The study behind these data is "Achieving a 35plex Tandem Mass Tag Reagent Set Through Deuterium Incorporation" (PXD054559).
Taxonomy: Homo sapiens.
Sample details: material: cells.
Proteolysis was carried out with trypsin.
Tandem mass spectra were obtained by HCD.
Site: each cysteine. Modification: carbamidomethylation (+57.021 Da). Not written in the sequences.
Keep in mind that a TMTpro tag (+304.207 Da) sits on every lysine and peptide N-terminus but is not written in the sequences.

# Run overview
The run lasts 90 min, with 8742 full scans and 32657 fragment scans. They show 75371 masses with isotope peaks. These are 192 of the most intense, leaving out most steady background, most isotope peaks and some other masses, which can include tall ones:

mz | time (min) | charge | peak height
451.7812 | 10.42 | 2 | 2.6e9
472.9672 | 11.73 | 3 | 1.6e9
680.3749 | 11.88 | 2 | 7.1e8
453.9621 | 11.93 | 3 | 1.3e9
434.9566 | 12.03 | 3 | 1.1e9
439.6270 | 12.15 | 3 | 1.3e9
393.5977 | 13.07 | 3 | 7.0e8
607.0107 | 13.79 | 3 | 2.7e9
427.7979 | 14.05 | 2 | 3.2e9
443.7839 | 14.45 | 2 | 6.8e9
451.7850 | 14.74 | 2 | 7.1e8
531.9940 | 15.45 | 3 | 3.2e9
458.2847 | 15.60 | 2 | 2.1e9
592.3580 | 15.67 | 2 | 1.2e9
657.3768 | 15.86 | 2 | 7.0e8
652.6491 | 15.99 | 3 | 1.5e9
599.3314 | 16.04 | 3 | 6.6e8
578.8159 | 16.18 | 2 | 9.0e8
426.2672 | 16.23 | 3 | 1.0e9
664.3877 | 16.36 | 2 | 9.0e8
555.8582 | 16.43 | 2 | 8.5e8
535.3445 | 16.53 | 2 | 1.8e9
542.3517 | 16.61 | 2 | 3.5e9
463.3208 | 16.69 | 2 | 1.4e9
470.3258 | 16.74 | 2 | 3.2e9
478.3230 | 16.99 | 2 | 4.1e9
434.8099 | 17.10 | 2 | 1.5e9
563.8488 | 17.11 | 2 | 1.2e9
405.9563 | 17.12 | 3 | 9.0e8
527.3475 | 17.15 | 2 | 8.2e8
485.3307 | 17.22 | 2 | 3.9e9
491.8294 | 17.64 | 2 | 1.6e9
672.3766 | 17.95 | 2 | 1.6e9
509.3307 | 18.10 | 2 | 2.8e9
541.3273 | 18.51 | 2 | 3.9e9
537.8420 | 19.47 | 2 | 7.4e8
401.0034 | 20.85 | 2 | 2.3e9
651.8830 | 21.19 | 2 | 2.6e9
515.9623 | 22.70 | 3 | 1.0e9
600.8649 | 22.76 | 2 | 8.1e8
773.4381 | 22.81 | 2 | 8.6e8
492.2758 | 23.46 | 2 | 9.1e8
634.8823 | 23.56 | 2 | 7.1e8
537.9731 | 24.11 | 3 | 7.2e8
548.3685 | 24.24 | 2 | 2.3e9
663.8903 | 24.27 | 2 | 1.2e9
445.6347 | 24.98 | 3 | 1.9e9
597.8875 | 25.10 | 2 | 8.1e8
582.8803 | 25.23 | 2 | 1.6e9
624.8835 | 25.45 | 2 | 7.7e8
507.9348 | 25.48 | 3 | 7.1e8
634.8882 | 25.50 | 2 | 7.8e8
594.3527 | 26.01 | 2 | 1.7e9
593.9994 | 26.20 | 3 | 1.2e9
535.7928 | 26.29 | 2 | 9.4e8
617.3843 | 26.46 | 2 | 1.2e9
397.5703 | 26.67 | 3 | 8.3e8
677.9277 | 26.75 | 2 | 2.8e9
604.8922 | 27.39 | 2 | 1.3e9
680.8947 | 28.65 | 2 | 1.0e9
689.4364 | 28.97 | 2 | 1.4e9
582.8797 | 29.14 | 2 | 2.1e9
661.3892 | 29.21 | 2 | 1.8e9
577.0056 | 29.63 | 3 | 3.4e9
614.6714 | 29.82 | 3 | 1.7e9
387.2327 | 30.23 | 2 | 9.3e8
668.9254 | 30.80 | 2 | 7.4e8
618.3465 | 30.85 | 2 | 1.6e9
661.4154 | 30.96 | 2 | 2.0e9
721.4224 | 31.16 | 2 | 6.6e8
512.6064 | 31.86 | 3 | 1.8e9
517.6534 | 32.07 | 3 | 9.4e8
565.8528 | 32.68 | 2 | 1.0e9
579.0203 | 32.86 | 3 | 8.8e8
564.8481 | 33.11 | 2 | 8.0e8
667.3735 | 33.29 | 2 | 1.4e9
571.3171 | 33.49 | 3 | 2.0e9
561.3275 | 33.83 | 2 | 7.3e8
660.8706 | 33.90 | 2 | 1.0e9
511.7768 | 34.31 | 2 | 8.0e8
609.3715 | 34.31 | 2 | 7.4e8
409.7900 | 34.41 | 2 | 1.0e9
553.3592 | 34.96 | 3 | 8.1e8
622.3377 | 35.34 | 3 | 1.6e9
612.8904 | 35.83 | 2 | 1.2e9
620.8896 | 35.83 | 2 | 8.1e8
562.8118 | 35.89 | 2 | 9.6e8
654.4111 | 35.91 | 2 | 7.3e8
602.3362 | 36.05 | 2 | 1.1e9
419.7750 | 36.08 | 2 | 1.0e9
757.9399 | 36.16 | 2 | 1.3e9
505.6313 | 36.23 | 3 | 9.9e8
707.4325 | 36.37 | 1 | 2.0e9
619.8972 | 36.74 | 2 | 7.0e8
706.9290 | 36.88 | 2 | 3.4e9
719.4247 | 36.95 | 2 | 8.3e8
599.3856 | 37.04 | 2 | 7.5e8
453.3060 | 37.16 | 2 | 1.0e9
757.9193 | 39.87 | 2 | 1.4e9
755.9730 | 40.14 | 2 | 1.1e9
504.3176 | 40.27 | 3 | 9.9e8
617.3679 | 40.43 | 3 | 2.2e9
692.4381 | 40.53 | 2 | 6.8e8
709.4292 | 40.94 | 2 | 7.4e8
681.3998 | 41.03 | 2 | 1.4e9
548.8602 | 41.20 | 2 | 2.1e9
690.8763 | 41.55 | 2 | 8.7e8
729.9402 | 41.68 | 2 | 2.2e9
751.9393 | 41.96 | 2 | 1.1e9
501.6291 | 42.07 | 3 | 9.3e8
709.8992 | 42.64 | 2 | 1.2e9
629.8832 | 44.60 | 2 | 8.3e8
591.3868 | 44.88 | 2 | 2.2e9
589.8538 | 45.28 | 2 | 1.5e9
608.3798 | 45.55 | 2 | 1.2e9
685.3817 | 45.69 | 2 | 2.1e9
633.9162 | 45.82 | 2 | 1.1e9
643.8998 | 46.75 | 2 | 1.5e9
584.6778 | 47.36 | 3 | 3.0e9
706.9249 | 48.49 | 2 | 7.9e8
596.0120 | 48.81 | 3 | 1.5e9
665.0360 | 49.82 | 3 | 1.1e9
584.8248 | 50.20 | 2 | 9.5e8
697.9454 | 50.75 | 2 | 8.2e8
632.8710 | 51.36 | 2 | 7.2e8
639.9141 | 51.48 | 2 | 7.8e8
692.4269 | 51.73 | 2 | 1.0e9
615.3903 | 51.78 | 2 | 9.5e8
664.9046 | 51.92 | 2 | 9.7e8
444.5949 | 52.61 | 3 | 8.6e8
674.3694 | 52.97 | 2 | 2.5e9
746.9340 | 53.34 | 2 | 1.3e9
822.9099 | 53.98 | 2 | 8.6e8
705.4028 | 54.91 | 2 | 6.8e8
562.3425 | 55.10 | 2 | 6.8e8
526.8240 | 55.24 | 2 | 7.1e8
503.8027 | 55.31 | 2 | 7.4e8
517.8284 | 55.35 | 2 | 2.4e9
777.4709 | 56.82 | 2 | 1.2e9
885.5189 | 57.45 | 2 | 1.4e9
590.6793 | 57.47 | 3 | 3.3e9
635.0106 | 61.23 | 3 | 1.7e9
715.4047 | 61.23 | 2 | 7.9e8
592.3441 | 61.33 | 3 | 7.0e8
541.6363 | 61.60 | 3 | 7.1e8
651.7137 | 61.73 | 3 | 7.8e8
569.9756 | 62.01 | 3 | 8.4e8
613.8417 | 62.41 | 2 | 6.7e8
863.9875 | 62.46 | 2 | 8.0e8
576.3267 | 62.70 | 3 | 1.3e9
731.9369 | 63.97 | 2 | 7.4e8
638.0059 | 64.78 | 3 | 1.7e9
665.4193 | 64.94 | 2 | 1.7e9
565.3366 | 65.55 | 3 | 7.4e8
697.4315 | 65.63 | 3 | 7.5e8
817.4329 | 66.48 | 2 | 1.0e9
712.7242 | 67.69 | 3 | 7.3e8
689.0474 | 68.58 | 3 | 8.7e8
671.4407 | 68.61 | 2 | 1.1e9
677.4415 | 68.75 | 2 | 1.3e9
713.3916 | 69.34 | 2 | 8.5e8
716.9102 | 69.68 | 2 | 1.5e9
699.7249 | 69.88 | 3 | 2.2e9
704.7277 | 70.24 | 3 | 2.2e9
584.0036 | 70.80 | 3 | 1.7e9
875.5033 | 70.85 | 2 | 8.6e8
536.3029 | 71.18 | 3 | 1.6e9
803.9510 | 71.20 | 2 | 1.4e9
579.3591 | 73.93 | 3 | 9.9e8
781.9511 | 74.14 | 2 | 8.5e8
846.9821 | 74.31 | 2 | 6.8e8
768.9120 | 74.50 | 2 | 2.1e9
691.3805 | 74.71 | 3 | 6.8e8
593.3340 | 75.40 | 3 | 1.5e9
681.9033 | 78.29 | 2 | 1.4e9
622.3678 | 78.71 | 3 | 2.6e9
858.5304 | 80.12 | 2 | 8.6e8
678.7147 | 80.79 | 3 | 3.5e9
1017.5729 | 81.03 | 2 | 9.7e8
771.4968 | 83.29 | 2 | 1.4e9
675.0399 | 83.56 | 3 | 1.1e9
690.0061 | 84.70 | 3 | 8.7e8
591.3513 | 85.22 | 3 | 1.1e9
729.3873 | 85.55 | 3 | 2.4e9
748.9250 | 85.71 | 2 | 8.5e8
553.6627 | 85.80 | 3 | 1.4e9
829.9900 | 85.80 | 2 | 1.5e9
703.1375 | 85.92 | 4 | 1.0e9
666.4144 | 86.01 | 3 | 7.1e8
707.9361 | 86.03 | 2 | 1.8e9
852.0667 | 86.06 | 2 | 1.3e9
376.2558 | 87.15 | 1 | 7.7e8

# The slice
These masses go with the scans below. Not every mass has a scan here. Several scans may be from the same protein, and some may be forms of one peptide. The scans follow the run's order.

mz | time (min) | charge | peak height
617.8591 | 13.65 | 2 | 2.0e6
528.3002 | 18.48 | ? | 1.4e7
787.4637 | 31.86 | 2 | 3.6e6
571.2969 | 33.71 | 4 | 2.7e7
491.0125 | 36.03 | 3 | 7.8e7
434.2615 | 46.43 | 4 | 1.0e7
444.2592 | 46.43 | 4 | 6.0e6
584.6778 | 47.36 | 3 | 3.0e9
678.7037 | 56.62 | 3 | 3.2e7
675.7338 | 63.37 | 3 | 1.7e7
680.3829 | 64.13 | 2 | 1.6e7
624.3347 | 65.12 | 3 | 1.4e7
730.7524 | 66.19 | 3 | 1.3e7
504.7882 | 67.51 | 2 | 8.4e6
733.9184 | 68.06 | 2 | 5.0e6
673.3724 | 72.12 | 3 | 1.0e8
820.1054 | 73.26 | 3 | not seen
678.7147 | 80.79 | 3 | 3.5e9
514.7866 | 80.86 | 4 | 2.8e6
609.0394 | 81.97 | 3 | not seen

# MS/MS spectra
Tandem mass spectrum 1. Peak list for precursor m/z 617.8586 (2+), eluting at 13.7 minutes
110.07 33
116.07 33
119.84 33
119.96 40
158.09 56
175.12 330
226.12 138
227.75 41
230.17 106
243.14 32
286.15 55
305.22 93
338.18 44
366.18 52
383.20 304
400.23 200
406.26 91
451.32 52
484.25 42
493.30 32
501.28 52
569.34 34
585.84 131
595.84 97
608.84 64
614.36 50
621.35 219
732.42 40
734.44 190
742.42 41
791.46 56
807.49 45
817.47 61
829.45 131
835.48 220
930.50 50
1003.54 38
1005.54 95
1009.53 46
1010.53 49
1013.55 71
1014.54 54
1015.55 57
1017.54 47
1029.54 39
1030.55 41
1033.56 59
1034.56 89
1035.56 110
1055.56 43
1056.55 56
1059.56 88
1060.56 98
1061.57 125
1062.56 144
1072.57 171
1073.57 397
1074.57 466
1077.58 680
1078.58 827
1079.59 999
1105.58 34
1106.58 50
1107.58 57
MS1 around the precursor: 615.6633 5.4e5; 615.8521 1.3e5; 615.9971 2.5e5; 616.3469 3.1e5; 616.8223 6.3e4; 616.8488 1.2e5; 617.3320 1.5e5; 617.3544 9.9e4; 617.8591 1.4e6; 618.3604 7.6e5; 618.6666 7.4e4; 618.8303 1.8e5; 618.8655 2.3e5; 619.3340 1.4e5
Peak identities:
mz,ion
175.12,y1
400.23,y3
501.28,y4
614.36,y5
742.42,y6
829.45,y7
406.26,b1
493.30,b2
621.35,b3
734.44,b4
835.48,b5
158.09,y1-NH3
286.15,y2-NH3
383.20,y3-NH3
484.25,y4-NH3
817.47,b5-H2O
807.49,a5
305.22,whole tag
Suggested sequence: TSQLTPQR [99%]

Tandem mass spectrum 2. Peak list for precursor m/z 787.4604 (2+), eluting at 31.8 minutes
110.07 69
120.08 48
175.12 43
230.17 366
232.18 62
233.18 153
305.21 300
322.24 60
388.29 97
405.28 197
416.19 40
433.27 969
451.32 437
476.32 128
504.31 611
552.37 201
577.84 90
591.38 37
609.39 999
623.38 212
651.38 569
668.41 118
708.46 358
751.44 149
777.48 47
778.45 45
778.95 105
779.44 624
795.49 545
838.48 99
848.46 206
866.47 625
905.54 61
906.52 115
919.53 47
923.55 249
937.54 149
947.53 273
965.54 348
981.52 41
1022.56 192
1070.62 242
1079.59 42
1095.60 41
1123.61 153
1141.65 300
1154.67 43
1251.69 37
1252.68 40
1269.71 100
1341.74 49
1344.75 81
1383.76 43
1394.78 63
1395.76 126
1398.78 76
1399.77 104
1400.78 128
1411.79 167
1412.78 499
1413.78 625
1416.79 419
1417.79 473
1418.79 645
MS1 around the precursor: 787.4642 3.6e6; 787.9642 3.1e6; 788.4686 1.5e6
Peak identities:
mz,ion
451.32,y1
552.37,y2
609.39,y3
708.46,y4
795.49,y5
923.55,y6
1070.62,y7
1141.65,y8
433.27,b1
504.31,b2
651.38,b3
779.44,b4
866.47,b5
965.54,b6
1022.56,b7
1123.61,b8
591.38,y3-H2O
777.48,y5-H2O
905.54,y6-H2O
906.52,y6-NH3
848.46,b5-H2O
947.53,b6-H2O
405.28,a1
476.32,a2
623.38,a3
751.44,a4
838.48,a5
937.54,a6
778.45,precursor-H2O^2
778.95,precursor-NH3^2
120.08,imm F
305.21,whole tag
Suggested sequence: QAFQSVGTK [99%]

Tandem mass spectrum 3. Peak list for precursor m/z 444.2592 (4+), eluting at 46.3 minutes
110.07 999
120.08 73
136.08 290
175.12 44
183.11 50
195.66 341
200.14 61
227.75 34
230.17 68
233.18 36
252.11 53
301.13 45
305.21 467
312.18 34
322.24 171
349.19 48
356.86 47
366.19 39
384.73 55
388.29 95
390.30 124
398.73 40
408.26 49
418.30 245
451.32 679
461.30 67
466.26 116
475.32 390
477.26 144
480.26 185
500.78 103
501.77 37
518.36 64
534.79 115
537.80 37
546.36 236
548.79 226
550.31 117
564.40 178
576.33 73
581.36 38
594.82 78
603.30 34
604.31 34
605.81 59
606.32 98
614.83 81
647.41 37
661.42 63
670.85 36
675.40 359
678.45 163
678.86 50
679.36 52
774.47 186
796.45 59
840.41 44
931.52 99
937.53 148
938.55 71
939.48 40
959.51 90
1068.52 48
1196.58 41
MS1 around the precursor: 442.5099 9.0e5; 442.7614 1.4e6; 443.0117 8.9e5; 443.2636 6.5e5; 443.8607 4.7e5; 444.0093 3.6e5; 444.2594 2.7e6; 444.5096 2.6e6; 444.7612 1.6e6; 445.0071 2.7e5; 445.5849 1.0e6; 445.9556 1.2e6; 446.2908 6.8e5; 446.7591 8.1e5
Peak identities: -
Suggested sequence: none found

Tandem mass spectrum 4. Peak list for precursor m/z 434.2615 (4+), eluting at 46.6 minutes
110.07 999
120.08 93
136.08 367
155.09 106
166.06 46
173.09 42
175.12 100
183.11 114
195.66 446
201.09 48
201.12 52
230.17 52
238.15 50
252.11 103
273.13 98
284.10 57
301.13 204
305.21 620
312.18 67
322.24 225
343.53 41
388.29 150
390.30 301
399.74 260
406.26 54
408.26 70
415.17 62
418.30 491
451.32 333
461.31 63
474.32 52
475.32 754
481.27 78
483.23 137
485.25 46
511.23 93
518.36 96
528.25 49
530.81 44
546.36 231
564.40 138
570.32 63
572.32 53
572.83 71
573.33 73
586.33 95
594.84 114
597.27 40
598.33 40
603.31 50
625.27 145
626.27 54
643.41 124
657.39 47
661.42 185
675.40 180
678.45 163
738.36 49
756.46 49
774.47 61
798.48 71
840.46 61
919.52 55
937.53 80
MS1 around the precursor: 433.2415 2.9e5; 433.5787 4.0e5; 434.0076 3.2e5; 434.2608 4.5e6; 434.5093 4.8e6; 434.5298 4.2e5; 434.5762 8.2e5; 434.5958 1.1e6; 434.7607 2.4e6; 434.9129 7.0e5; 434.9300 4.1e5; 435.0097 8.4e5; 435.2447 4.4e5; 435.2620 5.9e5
Peak identities: -
Suggested sequence: no reliable match

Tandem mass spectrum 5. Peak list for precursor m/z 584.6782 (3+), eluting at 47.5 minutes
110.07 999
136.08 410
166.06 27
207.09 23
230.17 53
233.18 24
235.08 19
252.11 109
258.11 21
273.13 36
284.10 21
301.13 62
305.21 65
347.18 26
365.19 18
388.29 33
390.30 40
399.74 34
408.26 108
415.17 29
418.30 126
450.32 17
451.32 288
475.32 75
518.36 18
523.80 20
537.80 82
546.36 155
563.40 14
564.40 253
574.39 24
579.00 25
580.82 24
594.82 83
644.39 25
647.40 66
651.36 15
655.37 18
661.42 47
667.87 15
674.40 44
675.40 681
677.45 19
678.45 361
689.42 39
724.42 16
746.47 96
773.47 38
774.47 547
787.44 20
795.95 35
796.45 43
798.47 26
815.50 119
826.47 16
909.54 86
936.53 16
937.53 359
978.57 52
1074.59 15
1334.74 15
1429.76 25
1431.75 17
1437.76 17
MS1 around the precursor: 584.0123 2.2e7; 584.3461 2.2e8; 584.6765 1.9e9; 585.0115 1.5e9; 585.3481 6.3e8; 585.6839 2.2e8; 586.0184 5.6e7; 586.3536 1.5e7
Peak identities:
mz,ion
451.32,y1
564.40,y2
678.45,y3
815.50,y4
408.26,y4^2
978.57,y5
1334.74,y9
667.87,y9^2
418.30,b1
475.32,b2
546.36,b3
675.40,b4
774.47,b5
937.53,b6
1074.59,b7
537.80,b7^2
594.82,b8^2
651.36,b9^2
661.42,y3-NH3
399.74,y4-NH3^2
390.30,a1
518.36,a3
647.40,a4
746.47,a5
909.54,a6
579.00,precursor-NH3^3
252.11,internal HN
258.11,internal GAE
273.13,internal YH-CO
301.13,internal YH
365.19,internal HNL
415.17,internal YHN
110.07,imm H
136.08,imm Y
305.21,whole tag
Suggested sequence: IGAEVYHNLK [90%]

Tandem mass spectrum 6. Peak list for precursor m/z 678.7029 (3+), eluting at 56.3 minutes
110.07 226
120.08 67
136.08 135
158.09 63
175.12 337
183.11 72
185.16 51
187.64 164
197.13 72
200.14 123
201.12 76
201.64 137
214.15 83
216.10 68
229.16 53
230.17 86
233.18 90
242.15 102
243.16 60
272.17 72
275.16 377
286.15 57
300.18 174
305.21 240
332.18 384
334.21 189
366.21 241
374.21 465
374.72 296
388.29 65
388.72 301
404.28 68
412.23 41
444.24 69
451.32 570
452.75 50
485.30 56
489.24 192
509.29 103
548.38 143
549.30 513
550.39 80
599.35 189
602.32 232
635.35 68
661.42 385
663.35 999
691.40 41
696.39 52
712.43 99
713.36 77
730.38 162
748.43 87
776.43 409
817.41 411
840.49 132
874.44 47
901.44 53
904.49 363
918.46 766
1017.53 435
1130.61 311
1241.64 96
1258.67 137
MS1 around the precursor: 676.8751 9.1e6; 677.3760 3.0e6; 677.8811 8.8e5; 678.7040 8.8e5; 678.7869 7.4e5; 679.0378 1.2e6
Peak identities:
mz,ion
175.12,y1
374.21,y3
489.24,y4
602.32,y5
730.38,y6
817.41,y7
918.46,y8
1017.53,y9
1130.61,y10
1258.67,y11
549.30,b2
663.35,b3
776.43,b4
904.49,b5
158.09,y1-NH3
286.15,y2-NH3
713.36,y6-NH3
901.44,y8-NH3
1241.64,y11-NH3
485.30,b2-CH4SO
599.35,b3-CH4SO
712.43,b4-CH4SO
840.49,b5-CH4SO
635.35,a3
748.43,a4
183.11,internal VT-H2O
201.12,internal VT
214.15,internal IQ-CO
216.10,internal SQ
242.15,internal IQ
305.21,whole tag
Suggested sequence: PM(+15.99)NIQLVTSQIDAQR [98%]

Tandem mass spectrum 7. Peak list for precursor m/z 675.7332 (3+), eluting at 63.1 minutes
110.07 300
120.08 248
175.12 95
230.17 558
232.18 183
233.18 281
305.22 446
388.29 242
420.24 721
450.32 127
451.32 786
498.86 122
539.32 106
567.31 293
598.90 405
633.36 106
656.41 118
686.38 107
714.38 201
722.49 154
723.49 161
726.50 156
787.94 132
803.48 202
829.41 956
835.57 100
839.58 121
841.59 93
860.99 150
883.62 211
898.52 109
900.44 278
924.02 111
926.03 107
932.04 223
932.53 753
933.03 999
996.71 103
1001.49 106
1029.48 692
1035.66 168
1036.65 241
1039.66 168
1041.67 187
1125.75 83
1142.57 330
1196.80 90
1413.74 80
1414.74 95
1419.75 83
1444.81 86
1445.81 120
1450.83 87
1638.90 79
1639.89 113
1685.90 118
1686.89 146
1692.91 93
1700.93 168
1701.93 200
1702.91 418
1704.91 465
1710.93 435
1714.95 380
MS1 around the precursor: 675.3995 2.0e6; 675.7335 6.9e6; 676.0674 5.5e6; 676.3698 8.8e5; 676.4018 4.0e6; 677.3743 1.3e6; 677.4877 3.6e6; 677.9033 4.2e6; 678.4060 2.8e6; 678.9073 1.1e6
Peak identities:
mz,ion
451.32,y1
883.62,y2
996.71,y3
498.86,y3^2
1125.75,y4
1196.80,y5
598.90,y5^2
656.41,y6^2
803.48,y8^2
420.24,b1
567.31,b2
714.38,b3
829.41,b4
900.44,b5
1029.48,b6
1142.57,b7
787.94,b8^2
539.32,a2
686.38,a3
1001.49,a6
120.08,imm F
305.22,whole tag
Suggested sequence: DFFDAEIKK [99%]

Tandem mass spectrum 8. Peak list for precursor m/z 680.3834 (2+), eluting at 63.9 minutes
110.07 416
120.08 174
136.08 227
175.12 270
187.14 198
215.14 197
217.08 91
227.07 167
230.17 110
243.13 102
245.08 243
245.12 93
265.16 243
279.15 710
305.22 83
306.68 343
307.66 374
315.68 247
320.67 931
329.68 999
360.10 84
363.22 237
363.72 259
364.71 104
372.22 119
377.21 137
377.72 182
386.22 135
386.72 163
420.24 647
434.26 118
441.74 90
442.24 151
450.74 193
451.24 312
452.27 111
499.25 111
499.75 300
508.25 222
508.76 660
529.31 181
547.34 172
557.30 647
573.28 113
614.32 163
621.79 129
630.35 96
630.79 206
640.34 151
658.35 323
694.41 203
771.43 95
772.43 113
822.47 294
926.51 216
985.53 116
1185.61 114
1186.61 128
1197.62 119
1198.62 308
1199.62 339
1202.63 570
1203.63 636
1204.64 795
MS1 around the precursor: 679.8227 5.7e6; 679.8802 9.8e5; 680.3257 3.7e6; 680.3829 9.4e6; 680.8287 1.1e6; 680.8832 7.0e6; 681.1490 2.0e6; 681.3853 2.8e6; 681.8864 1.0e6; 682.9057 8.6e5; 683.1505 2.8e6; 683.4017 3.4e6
Peak identities:
mz,ion
175.12,y1
926.51,y7
434.26,b1
547.34,b2
694.41,b3
822.47,b4
985.53,b5
245.12,y2-NH3
120.08,imm F
136.08,imm Y
305.22,whole tag
Suggested sequence: ELFQYISR [90%]

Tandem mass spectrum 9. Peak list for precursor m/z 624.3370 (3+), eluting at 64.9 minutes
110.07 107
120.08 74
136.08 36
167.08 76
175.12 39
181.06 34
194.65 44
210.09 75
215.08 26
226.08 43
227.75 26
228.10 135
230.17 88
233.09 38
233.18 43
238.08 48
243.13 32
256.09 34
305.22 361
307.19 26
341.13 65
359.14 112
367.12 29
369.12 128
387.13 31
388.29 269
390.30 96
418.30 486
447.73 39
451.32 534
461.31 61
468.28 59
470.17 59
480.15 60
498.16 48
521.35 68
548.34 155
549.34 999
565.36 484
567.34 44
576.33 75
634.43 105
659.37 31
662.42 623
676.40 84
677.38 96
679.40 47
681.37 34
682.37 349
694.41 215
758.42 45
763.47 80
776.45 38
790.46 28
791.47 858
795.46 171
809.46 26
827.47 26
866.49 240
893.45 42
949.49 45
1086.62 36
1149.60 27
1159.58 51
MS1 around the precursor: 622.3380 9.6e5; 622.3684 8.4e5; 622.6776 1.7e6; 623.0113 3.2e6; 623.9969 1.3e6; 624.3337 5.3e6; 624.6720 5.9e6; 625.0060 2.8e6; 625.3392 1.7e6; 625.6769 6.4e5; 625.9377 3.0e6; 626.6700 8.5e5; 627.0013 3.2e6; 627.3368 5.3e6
Peak identities:
mz,ion
451.32,y1
565.36,y2
694.41,y3
795.46,y4
949.49,y6
418.30,b1
549.34,b2
662.42,b3
791.47,b4
548.34,y2-NH3
676.40,y3-H2O
677.38,y3-NH3
1159.58,b8-H2O
390.30,a1
521.35,a2
634.43,a3
763.47,a4
238.08,internal D(-18.01)GT-H2O
243.13,internal IE
256.09,internal D(-18.01)GT
387.13,internal MD(-18.01)GT
305.22,whole tag
Suggested sequence: LMIEMD(-18.01)GTENK [75%] or LMIEMDGT(-18.01)ENK [10%]

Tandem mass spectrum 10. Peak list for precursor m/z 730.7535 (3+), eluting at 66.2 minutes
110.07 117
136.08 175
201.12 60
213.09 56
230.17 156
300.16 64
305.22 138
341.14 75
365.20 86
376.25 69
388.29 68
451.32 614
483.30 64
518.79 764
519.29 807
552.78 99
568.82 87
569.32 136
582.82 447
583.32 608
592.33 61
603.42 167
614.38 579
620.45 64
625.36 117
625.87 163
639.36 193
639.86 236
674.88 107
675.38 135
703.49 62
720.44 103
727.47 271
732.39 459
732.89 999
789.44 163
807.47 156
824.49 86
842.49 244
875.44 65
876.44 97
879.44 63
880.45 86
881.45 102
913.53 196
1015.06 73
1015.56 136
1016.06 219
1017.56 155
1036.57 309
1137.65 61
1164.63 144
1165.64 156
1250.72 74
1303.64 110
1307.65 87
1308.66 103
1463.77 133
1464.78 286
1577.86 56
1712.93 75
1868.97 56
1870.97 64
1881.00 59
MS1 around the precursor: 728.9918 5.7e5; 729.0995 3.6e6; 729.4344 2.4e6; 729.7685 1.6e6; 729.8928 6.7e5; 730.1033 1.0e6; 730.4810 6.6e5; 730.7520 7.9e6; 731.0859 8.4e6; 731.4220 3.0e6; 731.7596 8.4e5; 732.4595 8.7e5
Peak identities:
mz,ion
451.32,y1
614.38,y2
727.47,y3
842.49,y4
913.53,y5
824.49,b4
1036.57,b6
518.79,b6^2
1164.63,b7
582.82,b7^2
639.36,b8^2
674.88,b9^2
1463.77,b10
732.39,b10^2
1137.65,y7-NH3
569.32,y7-NH3^2
720.44,b3-NH3
807.47,b4-NH3
201.12,internal IS
213.09,internal PD
300.16,internal LAD
341.14,internal PDQ
136.08,imm Y
305.22,whole tag
519.29,b6^2 M+1
583.32,b7^2 M+1
639.86,b8^2 M+1
675.38,b9^2 M+1
1165.64,b7 M+1
Suggested sequence: RYISPDQLADLYK [99%]

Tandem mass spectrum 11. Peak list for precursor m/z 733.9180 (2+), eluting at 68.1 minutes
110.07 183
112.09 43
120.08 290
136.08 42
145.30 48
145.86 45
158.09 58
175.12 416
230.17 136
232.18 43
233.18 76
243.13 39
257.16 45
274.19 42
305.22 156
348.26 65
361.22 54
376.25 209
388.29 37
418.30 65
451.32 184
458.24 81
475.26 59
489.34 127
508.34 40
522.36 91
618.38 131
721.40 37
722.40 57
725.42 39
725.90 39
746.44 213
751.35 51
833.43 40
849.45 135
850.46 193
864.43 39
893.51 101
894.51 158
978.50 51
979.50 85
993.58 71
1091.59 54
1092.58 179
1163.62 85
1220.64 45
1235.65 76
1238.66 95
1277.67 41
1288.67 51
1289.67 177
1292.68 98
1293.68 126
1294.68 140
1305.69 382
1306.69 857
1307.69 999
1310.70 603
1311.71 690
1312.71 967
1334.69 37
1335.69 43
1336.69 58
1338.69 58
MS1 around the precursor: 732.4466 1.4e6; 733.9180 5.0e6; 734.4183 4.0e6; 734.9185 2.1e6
Peak identities:
mz,ion
175.12,y1
274.19,y2
361.22,y3
475.26,y4
721.40,y6
849.45,y7
978.50,y8
1091.59,y9
376.25,b1
489.34,b2
618.38,b3
746.44,b4
893.51,b5
158.09,y1-NH3
257.16,y2-NH3
458.24,y4-NH3
348.26,a1
112.09,imm R-NH3
120.08,imm F
305.22,whole tag
Suggested sequence: ALEQFVNSVR [99%]

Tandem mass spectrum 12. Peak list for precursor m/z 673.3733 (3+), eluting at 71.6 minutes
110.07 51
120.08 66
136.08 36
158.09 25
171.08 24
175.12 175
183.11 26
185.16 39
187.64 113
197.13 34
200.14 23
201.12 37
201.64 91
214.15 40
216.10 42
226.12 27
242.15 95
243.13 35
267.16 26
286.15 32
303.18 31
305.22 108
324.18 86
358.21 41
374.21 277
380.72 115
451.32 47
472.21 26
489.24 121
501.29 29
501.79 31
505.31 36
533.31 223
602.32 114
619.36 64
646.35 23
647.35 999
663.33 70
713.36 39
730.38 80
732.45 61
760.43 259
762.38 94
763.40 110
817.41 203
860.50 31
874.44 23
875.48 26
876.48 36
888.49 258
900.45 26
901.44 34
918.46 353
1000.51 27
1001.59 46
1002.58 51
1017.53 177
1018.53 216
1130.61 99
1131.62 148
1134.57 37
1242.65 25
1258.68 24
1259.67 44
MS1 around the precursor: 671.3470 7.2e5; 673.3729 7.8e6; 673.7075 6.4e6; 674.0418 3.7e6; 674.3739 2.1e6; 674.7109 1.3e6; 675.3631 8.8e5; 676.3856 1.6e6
Against scan 6, this peptide measures about 15.99 Da lighter. Shared peaks include scan 6's y4, y5, y6, y7, y8, y9, y10 and y11. Shifted by that mass: scan 6's b2 to 533.31, b3 to 647.35, b4 to 760.43, b5 to 888.49.
Peak identities:
mz,ion
175.12,y1
303.18,y2
374.21,y3
489.24,y4
602.32,y5
730.38,y6
817.41,y7
918.46,y8
1017.53,y9
1130.61,y10
1258.68,y11
533.31,b2
647.35,b3
760.43,b4
888.49,b5
1001.59,b6
158.09,y1-NH3
286.15,y2-NH3
472.21,y4-NH3
713.36,y6-NH3
900.45,y8-H2O
901.44,y8-NH3
1000.51,y9-NH3
505.31,a2
619.36,a3
860.50,a5
183.11,internal VT-H2O
201.12,internal VT
214.15,internal IQ-CO
216.10,internal SQ
242.15,internal IQ
305.22,whole tag
1002.58,b6 M+1
1018.53,y9 M+1
Suggested sequence: PMNIQLVTSQIDAQR [99%]

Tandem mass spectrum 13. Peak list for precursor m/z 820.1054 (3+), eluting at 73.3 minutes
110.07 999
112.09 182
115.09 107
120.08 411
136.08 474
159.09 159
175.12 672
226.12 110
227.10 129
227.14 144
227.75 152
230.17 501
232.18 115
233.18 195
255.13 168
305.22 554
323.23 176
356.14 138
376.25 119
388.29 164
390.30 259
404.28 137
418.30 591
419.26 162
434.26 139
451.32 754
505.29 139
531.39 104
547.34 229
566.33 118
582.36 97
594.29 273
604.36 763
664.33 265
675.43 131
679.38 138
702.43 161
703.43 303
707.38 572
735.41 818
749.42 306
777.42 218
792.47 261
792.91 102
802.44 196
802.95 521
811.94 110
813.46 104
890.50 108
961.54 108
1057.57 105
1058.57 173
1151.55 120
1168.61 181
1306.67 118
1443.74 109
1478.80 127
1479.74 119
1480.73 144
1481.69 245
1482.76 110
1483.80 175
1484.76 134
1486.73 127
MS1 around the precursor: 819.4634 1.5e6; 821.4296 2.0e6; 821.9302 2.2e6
Peak identities:
mz,ion
175.12,y1
1168.61,y11
675.43,b4
110.07,imm H
112.09,imm R-NH3
305.22,whole tag
Suggested sequence: TIGVMTM(+15.99)VHGDNMGLVLPPR [35%] or TIGVM(+15.99)TMVHGDNMGLVLPPR [15%] or LCMLRAMRPDRMTYALR [10%]

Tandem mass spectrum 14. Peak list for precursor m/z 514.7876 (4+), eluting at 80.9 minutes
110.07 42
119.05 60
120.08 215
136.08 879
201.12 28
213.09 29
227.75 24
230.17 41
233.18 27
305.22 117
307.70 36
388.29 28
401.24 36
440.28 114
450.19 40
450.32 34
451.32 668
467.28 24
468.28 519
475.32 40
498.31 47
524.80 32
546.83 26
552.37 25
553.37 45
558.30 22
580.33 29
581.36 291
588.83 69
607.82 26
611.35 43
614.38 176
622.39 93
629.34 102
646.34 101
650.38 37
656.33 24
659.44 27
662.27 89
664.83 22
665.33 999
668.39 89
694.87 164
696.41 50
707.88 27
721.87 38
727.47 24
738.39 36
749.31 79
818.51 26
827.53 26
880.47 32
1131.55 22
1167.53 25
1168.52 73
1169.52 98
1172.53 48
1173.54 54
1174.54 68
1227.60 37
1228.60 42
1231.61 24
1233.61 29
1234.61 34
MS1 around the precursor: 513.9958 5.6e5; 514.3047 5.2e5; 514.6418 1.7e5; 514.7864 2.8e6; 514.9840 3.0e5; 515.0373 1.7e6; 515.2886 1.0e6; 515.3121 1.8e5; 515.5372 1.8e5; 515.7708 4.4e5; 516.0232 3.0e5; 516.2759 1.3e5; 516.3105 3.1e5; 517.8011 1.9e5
Peak identities: -
Suggested sequence: unassigned

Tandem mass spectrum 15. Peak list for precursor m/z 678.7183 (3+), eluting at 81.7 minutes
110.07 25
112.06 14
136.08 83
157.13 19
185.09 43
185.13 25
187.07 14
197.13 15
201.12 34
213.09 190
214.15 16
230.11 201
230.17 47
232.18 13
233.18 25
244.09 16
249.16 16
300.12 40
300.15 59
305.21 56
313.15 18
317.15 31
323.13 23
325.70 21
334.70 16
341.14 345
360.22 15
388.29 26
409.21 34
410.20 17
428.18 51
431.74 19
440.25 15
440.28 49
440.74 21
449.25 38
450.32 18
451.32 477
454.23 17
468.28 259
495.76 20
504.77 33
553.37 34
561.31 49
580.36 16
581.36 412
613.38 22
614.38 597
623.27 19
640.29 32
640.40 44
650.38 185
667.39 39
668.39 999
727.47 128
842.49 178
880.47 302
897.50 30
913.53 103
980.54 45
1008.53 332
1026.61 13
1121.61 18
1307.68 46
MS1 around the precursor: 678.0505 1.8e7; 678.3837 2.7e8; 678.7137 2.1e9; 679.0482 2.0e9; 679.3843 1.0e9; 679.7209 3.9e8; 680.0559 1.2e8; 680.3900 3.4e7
Compared with scan 10, the neutral mass is about 156.11 Da lighter. Shared peaks include scan 10's y1, y2, y3, y4 and y5. Moved by the same mass: that scan's b4 to 668.39 (b3 here), b6 to 880.47 (b5 here), b7 to 1008.53 (b6 here), b10 to 1307.68 (b9 here).
Peak identities:
mz,ion
451.32,y1
614.38,y2
727.47,y3
842.49,y4
913.53,y5
1026.61,y6
468.28,b1
581.36,b2
668.39,b3
880.47,b5
1008.53,b6
1121.61,b7
1307.68,b9
650.38,b3-H2O
440.28,a1
553.37,a2
640.40,a3
980.54,a6
157.13,internal LA-CO
185.09,internal SP
185.13,internal LA
187.07,internal AD
201.12,internal IS
213.09,internal PD
244.09,internal DQ
300.12,internal SPD
300.15,internal LAD
341.14,internal PDQ
428.18,internal SPDQ
454.23,internal PDQL
640.29,internal PDQLAD
136.08,imm Y
305.21,whole tag
Suggested sequence: YISPDQLADLYK [99%]

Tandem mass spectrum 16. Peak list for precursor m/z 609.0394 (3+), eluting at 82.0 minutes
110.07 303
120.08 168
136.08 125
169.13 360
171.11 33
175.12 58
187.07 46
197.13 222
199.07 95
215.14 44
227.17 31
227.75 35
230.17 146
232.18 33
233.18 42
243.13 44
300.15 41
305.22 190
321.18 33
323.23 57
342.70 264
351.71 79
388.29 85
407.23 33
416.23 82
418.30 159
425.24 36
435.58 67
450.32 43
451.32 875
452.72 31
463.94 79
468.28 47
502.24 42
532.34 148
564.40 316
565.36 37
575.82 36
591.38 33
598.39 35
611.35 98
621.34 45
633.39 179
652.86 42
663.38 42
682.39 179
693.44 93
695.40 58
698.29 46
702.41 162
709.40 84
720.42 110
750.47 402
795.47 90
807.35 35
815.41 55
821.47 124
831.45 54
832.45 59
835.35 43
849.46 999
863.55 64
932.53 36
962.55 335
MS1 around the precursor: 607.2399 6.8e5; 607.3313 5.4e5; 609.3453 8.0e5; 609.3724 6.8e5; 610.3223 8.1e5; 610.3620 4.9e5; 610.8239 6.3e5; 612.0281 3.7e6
Peak identities:
mz,ion
451.32,y1
564.40,y2
693.44,y3
750.47,y4
863.55,y5
418.30,b1
532.34,b2
633.39,b3
720.42,b4
849.46,b5
962.55,b6
695.40,y10-H2O^2
702.41,b4-H2O
831.45,b5-H2O
821.47,a5
171.11,internal LG
187.07,internal GE
215.14,internal EL-CO
227.17,internal LL
243.13,internal EL
300.15,internal LGE
305.22,whole tag
Suggested sequence: LNTSELLGEIK [90%]

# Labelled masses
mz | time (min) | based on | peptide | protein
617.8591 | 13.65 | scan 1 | TSQLTPQR | IFT46
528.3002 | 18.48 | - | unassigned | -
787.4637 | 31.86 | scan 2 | QAFQSVGTK | EPRS1
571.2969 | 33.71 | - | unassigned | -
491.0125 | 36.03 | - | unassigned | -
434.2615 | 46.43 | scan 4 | unassigned | -
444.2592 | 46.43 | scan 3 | unassigned | -
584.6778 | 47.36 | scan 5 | IGAEVYHNLK | ENO1
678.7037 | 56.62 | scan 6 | PM(+15.99)NIQLVTSQIDAQR | ALYREF
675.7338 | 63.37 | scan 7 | DFFDAEIKK | EPRS1
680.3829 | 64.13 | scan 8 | ELFQYISR | IFT46
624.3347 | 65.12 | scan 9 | LMIEMD(-18.01)GTENK (site uncertain) | ENO1
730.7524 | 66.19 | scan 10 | RYISPDQLADLYK | ENO1
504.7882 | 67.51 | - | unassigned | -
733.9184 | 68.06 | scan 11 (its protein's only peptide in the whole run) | ALEQFVNSVR | COPS3 (rests on one peptide)
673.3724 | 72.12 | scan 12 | PMNIQLVTSQIDAQR | ALYREF
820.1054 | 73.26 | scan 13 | TIGVMTM(+15.99)VHGDNMGLVLPPR (only a guess) | EPRS1, if the peptide is right
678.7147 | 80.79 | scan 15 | YISPDQLADLYK | ENO1
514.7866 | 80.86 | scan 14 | unassigned | -
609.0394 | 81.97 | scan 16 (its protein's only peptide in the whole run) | LNTSELLGEIK | SOX6 (rests on one peptide)

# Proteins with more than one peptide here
- Scans 1 and 8: 2 peptides of Intraflagellar transport protein 46 homolog (IFT46, Q9NQC8). These scans cover residues 20-27 and 80-87 of its 304 residues.
- Scans 2 and 7: 2 peptides of Bifunctional glutamate/proline--tRNA ligase (EPRS1, P07814). These scans cover residues 158-166 and 1062-1070 of its 1512 residues. Scan 13 may belong here too.
- Scans 5, 9, 10 and 15: 4 peptides of Alpha-enolase (ENO1, P06733). These scans cover residues 93-103, 184-193 and 269-281 of its 434 residues.